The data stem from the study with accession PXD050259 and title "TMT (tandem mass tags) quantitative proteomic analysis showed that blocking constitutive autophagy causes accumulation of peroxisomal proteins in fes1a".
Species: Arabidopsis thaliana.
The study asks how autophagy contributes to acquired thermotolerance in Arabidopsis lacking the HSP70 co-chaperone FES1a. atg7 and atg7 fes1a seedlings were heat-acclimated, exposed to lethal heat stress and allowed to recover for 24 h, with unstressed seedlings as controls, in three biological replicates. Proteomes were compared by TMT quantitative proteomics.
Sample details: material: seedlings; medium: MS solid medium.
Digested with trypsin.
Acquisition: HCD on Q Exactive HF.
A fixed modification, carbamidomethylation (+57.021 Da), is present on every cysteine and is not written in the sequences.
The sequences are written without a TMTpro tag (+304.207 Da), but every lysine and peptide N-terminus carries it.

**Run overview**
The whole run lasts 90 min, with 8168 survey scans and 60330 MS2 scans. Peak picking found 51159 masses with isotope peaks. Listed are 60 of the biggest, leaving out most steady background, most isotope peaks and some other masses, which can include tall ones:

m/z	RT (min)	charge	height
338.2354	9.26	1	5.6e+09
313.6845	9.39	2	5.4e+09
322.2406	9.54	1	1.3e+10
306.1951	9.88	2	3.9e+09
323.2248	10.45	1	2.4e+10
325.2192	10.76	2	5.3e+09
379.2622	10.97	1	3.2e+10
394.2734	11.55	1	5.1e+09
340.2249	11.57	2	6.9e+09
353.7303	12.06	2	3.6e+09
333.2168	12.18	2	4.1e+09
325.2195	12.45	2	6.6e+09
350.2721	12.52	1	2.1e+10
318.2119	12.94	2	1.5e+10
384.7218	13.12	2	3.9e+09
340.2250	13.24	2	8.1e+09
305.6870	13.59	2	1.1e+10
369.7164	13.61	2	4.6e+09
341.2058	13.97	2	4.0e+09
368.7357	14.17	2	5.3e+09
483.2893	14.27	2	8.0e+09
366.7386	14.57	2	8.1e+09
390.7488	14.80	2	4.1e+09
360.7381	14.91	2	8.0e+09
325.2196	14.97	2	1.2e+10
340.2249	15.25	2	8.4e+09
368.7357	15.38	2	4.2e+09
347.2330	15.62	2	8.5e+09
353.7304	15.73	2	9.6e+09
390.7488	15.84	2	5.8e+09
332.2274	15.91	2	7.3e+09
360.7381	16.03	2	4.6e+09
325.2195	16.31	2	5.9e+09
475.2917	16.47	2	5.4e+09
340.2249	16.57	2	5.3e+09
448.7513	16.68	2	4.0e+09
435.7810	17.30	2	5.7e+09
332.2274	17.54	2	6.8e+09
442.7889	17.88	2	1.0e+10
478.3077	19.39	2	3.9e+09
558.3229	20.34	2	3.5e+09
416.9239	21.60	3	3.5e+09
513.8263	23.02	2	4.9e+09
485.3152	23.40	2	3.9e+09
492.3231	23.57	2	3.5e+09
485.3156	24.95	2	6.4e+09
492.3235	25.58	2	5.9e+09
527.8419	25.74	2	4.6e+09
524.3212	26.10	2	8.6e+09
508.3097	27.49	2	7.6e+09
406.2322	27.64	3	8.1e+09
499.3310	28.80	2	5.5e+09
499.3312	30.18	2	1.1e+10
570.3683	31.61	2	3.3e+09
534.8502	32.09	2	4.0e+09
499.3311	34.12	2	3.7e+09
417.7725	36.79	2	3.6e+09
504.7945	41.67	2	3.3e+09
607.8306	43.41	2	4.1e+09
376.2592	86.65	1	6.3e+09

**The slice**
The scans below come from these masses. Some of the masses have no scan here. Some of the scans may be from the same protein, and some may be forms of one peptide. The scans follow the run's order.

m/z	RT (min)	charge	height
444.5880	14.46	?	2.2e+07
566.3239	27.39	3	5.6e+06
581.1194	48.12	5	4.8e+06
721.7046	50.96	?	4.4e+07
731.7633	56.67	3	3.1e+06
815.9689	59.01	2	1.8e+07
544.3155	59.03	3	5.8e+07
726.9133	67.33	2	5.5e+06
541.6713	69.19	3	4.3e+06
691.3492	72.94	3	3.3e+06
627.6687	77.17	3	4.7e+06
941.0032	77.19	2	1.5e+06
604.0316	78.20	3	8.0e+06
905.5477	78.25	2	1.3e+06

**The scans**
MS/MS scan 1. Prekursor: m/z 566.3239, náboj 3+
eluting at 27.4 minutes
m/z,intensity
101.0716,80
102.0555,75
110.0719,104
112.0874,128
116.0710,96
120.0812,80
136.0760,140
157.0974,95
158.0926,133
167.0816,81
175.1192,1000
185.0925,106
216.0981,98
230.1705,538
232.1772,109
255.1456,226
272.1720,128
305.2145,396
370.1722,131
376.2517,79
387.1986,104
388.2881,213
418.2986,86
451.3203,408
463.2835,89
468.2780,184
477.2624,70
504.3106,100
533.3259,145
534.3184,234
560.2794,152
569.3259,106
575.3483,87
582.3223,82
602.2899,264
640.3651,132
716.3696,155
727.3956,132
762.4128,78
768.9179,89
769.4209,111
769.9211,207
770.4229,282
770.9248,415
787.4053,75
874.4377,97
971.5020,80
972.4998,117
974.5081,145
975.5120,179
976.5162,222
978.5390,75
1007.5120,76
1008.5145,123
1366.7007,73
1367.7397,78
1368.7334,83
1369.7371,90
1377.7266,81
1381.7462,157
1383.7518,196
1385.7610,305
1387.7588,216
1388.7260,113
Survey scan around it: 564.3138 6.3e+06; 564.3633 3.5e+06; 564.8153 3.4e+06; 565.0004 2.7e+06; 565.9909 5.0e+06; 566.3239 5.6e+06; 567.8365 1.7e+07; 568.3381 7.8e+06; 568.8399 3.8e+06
Putative peptide: IDKEGASPDR at M+1
Estimated probability: 0.99
Protein: Translation initiation factor IF-2, chloroplastic (At1g17220, Q9SHI1)
Fragment assignments: 175.1192 [y1], 387.1986 [y3], 602.2899 [y6], 582.3223 [y8^2], 418.2986 [b1], 533.3259 [b2], 158.0926 [y1-NH3], 370.1722 [y3-NH3], 102.0555 [immonium E], 112.0874 [immonium R-NH3], 305.2145 [tag ion]

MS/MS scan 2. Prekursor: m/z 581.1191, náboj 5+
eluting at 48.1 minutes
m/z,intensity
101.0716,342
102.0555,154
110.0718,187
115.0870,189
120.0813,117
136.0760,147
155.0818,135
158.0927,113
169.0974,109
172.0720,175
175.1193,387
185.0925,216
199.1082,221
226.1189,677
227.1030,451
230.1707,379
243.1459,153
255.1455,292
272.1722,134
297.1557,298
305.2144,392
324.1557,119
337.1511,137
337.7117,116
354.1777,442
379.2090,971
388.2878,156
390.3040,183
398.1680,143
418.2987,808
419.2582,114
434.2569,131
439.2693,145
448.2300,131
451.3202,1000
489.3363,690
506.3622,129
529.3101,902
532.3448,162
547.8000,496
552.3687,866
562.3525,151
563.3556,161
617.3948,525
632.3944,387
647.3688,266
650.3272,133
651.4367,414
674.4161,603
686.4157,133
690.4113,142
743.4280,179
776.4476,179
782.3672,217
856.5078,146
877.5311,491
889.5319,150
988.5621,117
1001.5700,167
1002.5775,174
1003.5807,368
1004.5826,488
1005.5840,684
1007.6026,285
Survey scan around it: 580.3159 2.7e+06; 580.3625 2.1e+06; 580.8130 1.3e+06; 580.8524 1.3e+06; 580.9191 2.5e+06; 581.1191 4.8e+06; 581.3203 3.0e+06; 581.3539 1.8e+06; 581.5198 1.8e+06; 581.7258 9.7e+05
Putative peptide: LAQGPGGGETTTPAGAPQQPEVTK at M+1
Estimated probability: 0.90
Protein: Large ribosomal subunit protein eL19z (RPL19B, Q9LUQ6)
Fragment assignments: 451.3202 [y1], 552.3687 [y2], 651.4367 [y3], 877.5311 [y5], 439.2693 [y5^2], 1005.5840 [y6], 418.2987 [b1], 489.3363 [b2], 617.3948 [b3], 674.4161 [b4], 988.5621 [y6-NH3], 390.3040 [a1], 172.0720 [internal-GGG], 226.1189 [internal-PAG], 297.1557 [internal-APQ], 354.1777 [internal-PQQ], 398.1680 [internal-PGGGE], 101.0716 [immonium Q], 102.0555 [immonium E], 305.2144 [tag ion]

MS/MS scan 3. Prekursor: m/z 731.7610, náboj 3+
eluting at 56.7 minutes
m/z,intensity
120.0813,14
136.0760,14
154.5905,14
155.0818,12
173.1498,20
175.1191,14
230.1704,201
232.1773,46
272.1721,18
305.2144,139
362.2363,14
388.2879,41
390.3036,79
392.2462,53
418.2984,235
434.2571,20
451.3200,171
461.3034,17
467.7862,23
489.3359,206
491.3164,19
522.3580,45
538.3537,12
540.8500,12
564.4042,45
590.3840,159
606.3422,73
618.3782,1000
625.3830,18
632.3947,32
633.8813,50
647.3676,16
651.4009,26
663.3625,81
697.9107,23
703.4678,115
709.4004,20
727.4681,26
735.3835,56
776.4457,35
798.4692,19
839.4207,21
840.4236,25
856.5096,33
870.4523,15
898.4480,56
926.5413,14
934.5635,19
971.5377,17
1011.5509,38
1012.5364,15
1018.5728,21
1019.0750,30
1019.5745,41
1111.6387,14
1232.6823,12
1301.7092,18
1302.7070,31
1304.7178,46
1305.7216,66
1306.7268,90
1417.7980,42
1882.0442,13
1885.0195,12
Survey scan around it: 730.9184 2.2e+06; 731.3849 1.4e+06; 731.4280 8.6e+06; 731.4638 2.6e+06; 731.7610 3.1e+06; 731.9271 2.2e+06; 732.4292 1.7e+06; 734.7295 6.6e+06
Putative peptide: EKTLADQFEAK at M+1
Estimated probability: 0.90
Protein: Large ribosomal subunit protein eL19z (RPL19B, Q9LUQ6)
Fragment assignments: 451.3200 [y1], 522.3580 [y2], 651.4009 [y3], 798.4692 [y4], 434.2571 [b1], 540.8500 [b4^2], 633.8813 [b6^2], 697.9107 [b7^2], 120.0813 [immonium F], 305.2144 [tag ion]

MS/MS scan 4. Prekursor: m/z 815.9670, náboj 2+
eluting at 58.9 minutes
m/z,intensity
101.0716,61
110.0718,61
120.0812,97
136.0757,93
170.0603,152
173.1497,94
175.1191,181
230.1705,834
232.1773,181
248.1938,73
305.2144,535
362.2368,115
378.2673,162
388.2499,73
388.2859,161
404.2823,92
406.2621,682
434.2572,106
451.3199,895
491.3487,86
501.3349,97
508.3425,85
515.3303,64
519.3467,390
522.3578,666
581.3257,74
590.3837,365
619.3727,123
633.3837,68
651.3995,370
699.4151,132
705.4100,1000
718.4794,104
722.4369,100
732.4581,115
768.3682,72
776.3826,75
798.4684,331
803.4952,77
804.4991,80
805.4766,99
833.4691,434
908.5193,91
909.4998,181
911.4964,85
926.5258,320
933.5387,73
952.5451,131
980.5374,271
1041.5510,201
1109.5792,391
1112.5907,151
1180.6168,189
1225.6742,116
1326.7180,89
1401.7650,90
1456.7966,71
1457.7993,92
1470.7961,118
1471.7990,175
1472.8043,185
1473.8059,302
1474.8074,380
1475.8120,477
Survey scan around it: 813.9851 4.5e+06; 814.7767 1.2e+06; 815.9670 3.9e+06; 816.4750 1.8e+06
Putative peptide: TLADQFEAK
Estimated probability: 0.99
Protein: Large ribosomal subunit protein eL19z (RPL19B, Q9LUQ6)
Fragment assignments: 451.3199 [y1], 522.3578 [y2], 651.3995 [y3], 798.4684 [y4], 926.5258 [y5], 1041.5510 [y6], 1112.5907 [y7], 1225.6742 [y8], 406.2621 [b1], 519.3467 [b2], 590.3837 [b3], 705.4100 [b4], 833.4691 [b5], 980.5374 [b6], 1109.5792 [b7], 1180.6168 [b8], 633.3837 [y3-H2O], 908.5193 [y5-H2O], 909.4998 [y5-NH3], 501.3349 [b2-H2O], 378.2673 [a1], 491.3487 [a2], 805.4766 [a5], 952.5451 [a6], 101.0716 [immonium Q], 120.0812 [immonium F], 305.2144 [tag ion]

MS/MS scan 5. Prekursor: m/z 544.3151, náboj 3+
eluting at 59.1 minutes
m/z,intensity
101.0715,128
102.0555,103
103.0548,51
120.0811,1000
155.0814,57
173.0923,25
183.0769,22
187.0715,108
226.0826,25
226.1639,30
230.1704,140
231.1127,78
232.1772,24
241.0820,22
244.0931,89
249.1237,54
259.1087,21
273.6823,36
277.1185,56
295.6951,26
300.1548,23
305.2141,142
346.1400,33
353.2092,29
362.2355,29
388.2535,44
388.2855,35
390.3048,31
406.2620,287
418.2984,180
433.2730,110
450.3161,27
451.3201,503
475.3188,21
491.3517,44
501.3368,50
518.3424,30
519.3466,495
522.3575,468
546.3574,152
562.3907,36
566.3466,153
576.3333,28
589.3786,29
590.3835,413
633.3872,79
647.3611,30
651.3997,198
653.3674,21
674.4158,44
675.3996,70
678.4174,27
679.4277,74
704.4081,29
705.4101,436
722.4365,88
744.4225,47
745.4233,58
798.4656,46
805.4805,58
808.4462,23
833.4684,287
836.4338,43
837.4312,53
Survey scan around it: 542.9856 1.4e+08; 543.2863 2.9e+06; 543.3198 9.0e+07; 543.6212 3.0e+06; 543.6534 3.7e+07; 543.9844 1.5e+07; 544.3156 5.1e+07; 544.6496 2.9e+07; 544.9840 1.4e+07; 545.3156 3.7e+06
The same neutral mass as scan 4, at another charge and at about the same time. Shared peaks include scan 4's b2, b3, b4, b5, y1, y2, y3 and y4.
Putative peptide: TLADQFEAK
Estimated probability: 0.99
Protein: Large ribosomal subunit protein eL19z (RPL19B, Q9LUQ6)
Fragment assignments: 451.3201 [y1], 226.1639 [y1^2], 522.3575 [y2], 651.3997 [y3], 798.4656 [y4], 406.2620 [b1], 519.3466 [b2], 590.3835 [b3], 705.4101 [b4], 833.4684 [b5], 633.3872 [y3-H2O], 501.3368 [b2-H2O], 491.3517 [a2], 562.3907 [a3], 187.0715 [internal-AD], 244.0931 [internal-DQ], 249.1237 [internal-FE-CO], 259.1087 [internal-FE-H2O], 277.1185 [internal-FE], 300.1548 [internal-LAD], 101.0715 [immonium Q], 102.0555 [immonium E], 120.0811 [immonium F], 305.2141 [tag ion]

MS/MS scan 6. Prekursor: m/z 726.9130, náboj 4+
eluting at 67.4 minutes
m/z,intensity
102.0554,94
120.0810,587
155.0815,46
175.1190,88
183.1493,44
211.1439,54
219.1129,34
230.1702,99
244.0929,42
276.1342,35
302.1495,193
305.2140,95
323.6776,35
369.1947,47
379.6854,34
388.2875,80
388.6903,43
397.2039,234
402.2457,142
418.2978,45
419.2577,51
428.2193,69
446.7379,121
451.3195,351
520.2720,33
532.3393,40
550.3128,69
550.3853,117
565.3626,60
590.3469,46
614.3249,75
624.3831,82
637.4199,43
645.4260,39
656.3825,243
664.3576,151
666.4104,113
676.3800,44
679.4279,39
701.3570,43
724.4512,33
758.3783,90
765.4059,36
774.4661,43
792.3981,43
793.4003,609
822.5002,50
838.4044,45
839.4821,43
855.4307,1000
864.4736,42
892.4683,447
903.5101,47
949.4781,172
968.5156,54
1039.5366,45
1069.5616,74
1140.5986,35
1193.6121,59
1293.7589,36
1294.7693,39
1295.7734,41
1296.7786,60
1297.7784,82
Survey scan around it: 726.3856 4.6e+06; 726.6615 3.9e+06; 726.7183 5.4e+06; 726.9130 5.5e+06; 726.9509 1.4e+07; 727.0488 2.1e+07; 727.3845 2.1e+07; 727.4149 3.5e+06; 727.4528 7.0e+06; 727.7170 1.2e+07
Putative peptide: DLGM[Oxidation]AAKPLVSEEVDSSVK at M+1
Estimated probability: 0.90
Protein: Translation initiation factor IF-2, chloroplastic (At1g17220, Q9SHI1)
Fragment assignments: 451.3195 [y1], 550.3853 [y2], 637.4199 [y3], 724.4512 [y4], 839.4821 [y5], 590.3469 [b3], 656.3825 [b7^2], 102.0554 [immonium E], 305.2140 [tag ion]

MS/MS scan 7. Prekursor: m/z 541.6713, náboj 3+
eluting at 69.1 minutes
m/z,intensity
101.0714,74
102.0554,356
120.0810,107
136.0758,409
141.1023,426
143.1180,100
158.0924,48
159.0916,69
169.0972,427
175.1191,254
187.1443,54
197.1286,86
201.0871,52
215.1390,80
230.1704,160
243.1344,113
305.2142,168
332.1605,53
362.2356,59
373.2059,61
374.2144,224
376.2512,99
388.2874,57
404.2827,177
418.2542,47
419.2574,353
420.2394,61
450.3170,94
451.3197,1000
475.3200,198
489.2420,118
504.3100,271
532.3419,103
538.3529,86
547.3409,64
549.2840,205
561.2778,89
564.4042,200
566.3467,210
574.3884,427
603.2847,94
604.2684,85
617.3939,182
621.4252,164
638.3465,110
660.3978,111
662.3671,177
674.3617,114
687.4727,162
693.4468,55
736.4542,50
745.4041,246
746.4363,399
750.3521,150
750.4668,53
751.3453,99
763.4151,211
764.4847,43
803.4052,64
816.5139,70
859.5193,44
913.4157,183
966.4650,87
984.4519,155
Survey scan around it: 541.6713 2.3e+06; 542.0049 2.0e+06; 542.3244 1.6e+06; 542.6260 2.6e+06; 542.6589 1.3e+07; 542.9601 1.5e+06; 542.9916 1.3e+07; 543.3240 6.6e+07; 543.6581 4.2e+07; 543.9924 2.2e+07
Putative peptide: GIVIEAGLDK
Estimated probability: 0.99
Protein: Translation initiation factor IF-2, chloroplastic (At1g17220, Q9SHI1)
Fragment assignments: 451.3197 [y1], 566.3467 [y2], 736.4542 [y4], 362.2356 [b1], 475.3200 [b2], 574.3884 [b3], 687.4727 [b4], 816.5139 [b5], 102.0554 [immonium E], 305.2142 [tag ion]
Probable second peptide in the scan: NIQYELAWER, charge 3, m/z 542.63; its peaks: 175.1191 [y1], 532.3419 [b2], 561.2778 [y4], 660.3978 [b3], 674.3617 [y5], 803.4052 [y6], 966.4650 [y7]

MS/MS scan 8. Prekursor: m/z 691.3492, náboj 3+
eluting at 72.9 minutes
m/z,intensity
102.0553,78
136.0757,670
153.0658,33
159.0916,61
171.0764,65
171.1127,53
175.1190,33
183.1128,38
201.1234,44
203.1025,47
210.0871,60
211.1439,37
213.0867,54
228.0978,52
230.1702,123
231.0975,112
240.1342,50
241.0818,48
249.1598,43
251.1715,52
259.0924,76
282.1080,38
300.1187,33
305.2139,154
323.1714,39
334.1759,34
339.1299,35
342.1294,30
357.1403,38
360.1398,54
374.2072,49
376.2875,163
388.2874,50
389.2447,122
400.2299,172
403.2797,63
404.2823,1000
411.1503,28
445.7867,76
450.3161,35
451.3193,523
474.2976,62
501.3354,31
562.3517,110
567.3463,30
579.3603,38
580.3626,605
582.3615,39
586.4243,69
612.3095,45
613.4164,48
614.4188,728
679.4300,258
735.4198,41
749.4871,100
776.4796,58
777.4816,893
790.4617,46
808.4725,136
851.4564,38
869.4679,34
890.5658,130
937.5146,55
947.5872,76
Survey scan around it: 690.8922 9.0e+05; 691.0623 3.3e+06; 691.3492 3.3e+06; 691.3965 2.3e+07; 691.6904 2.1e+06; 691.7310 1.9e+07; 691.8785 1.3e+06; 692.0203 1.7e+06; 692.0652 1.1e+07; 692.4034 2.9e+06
Putative peptide: YVSAGSIEYWPDPQR
Estimated probability: 0.85
Protein: 2-methyl-6-phytyl-1,4-hydroquinone methyltransferase, chloroplastic (VTE3, Q9LY74)
Fragment assignments: 175.1190 [y1], 400.2299 [y3], 612.3095 [y5], 567.3463 [b2], 869.4679 [b6], 851.4564 [b6-H2O], 102.0553 [immonium E], 136.0757 [immonium Y], 159.0916 [immonium W], 305.2139 [tag ion]

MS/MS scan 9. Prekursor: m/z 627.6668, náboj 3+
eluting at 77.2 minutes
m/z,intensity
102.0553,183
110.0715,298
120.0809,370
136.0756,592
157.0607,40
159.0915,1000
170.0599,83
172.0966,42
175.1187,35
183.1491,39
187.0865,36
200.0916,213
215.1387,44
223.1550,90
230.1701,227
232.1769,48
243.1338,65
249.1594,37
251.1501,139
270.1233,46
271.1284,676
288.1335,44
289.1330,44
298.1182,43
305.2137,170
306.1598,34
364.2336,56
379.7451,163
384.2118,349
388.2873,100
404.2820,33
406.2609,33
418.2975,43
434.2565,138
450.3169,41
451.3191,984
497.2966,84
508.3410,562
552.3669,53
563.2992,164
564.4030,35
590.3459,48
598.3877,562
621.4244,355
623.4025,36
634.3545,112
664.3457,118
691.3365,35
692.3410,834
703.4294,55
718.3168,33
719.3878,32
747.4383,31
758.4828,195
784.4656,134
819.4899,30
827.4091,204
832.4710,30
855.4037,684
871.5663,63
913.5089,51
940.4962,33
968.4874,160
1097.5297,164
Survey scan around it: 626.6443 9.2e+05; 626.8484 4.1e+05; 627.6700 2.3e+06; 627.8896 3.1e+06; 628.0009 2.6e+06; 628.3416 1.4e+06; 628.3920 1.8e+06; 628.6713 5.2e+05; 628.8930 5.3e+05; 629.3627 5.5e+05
Putative peptide: EEEYIEWFK
Estimated probability: 0.99
Protein: 2-methyl-6-phytyl-1,4-hydroquinone methyltransferase, chloroplastic (VTE3, Q9LY74)
Fragment assignments: 451.3191 [y1], 598.3877 [y2], 784.4656 [y3], 913.5089 [y4], 434.2565 [b1], 563.2992 [b2], 692.3410 [b3], 855.4037 [b4], 968.4874 [b5], 1097.5297 [b6], 406.2609 [a1], 664.3457 [a3], 827.4091 [a4], 940.4962 [a5], 215.1387 [internal-IE-CO], 243.1338 [internal-IE], 102.0553 [immonium E], 120.0809 [immonium F], 136.0756 [immonium Y], 159.0915 [immonium W], 305.2137 [tag ion]

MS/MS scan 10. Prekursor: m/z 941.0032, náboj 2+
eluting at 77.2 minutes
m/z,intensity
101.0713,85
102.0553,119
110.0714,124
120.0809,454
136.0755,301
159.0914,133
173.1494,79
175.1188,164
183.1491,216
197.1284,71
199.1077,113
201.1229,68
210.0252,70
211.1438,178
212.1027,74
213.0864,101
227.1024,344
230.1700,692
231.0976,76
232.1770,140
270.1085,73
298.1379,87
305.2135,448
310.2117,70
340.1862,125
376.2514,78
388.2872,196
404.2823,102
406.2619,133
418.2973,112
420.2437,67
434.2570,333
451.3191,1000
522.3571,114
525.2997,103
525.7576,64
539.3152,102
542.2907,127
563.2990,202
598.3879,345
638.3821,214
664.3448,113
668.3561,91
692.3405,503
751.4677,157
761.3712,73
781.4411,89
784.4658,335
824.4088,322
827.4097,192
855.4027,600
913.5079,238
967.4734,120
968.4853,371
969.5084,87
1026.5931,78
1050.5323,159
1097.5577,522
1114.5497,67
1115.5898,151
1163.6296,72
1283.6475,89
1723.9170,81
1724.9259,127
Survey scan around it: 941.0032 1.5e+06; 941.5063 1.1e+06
Same neutral mass as scan 9, at another charge and at about the same time. Shared peaks include that scan's b2, b3, b4, b5, y1, y2, y3 and y4.
Putative peptide: EEEYIEWFK
Estimated probability: 0.99
Protein: 2-methyl-6-phytyl-1,4-hydroquinone methyltransferase, chloroplastic (VTE3, Q9LY74)
Fragment assignments: 451.3191 [y1], 598.3879 [y2], 784.4658 [y3], 913.5079 [y4], 1026.5931 [y5], 434.2570 [b1], 563.2990 [b2], 692.3405 [b3], 855.4027 [b4], 968.4853 [b5], 406.2619 [a1], 664.3448 [a3], 827.4097 [a4], 102.0553 [immonium E], 120.0809 [immonium F], 136.0755 [immonium Y], 159.0914 [immonium W], 305.2135 [tag ion]

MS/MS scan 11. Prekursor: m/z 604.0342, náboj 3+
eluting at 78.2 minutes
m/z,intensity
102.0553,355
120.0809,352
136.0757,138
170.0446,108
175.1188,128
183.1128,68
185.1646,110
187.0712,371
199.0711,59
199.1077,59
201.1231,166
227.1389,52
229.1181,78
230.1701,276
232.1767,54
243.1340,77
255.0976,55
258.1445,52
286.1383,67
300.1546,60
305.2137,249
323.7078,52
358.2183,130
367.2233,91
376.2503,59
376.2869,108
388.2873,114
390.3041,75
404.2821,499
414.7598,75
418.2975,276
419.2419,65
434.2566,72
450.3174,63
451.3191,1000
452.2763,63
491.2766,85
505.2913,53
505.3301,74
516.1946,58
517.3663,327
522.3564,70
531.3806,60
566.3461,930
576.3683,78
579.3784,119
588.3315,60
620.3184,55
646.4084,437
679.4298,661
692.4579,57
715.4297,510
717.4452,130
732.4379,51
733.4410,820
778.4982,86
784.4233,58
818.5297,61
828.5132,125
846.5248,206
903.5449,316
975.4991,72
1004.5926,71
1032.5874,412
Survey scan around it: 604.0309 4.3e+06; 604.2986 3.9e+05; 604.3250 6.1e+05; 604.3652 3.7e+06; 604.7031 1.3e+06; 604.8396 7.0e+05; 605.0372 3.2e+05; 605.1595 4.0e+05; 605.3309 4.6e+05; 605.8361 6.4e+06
Putative peptide: VIESLGEVLDK
Estimated probability: 0.99
Protein: Translation initiation factor IF-2, chloroplastic (At1g17220, Q9SHI1)
Fragment assignments: 451.3191 [y1], 566.3461 [y2], 679.4298 [y3], 778.4982 [y4], 404.2821 [b1], 517.3663 [b2], 646.4084 [b3], 733.4410 [b4], 846.5248 [b5], 903.5449 [b6], 1032.5874 [b7], 715.4297 [b4-H2O], 828.5132 [b5-H2O], 376.2869 [a1], 818.5297 [a5], 1004.5926 [a7], 183.1128 [internal-SL-H2O], 187.0712 [internal-GE], 201.1231 [internal-SL], 229.1181 [internal-EV], 243.1340 [internal-IE], 258.1445 [internal-SLG], 286.1383 [internal-GEV], 300.1546 [internal-LGE], 102.0553 [immonium E], 305.2137 [tag ion]

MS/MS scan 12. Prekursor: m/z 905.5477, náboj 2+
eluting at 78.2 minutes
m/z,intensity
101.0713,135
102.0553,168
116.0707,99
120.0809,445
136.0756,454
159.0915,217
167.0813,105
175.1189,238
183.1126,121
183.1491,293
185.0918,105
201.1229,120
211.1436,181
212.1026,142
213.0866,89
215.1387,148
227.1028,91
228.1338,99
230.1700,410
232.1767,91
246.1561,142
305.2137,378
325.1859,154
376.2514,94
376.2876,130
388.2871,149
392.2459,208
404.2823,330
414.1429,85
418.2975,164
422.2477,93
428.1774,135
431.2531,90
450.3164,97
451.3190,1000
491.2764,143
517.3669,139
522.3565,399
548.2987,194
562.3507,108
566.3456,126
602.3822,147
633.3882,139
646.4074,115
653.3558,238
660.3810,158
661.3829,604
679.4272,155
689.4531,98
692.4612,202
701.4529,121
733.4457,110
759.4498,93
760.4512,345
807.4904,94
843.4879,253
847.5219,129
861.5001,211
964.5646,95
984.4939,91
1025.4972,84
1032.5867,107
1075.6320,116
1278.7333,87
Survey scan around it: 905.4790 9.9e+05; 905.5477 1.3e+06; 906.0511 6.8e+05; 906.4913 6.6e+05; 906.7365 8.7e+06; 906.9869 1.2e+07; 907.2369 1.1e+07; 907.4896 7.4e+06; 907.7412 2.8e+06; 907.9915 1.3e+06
Same neutral mass as scan 11, in a different charge state and at about the same time. Recurring here: that scan's b1, b2, b3, b4, b7, y1, y2 and y3.
Putative peptide: VIESLGEVLDK
Estimated probability: 0.99
Protein: Translation initiation factor IF-2, chloroplastic (At1g17220, Q9SHI1)
Fragment assignments: 451.3190 [y1], 566.3456 [y2], 679.4272 [y3], 964.5646 [y6], 404.2823 [b1], 517.3669 [b2], 646.4074 [b3], 733.4457 [b4], 1032.5867 [b7], 376.2876 [a1], 102.0553 [immonium E], 305.2137 [tag ion]

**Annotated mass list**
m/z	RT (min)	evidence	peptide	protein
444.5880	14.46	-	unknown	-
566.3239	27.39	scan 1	IDKEGASPDR at M+1	At1g17220
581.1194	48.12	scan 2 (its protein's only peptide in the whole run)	LAQGPGGGETTTPAGAPQQPEVTK at M+1	RPL19B (rests on one peptide)
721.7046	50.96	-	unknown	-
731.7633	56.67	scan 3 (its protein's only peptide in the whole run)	EKTLADQFEAK at M+1	RPL19B (rests on one peptide)
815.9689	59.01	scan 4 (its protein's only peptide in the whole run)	TLADQFEAK	RPL19B (rests on one peptide)
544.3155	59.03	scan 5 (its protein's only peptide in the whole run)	TLADQFEAK	RPL19B (rests on one peptide)
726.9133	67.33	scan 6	DLGM[Oxidation]AAKPLVSEEVDSSVK at M+1	At1g17220
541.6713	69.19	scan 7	GIVIEAGLDK	At1g17220
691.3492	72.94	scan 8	YVSAGSIEYWPDPQR	VTE3
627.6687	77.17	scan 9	EEEYIEWFK	VTE3
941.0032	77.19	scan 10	EEEYIEWFK	VTE3
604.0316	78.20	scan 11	VIESLGEVLDK	At1g17220
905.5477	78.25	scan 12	VIESLGEVLDK	At1g17220

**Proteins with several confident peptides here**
- Scans 1, 6, 7, 11 and 12: 4 peptides of Translation initiation factor IF-2, chloroplastic (At1g17220, Q9SHI1). These scans cover residues 147-157, 291-309, 614-623 and 681-690 of its 1026 residues.
- Scans 2, 3, 4 and 5: 3 peptides of Large ribosomal subunit protein eL19z (RPL19B, Q9LUQ6). These scans cover residues 152-162 and 181-204 of its 209 residues.
- Scans 8, 9 and 10: 2 peptides of 2-methyl-6-phytyl-1,4-hydroquinone methyltransferase, chloroplastic (VTE3, Q9LY74). These scans cover residues 179-193 and 234-242 of its 338 residues.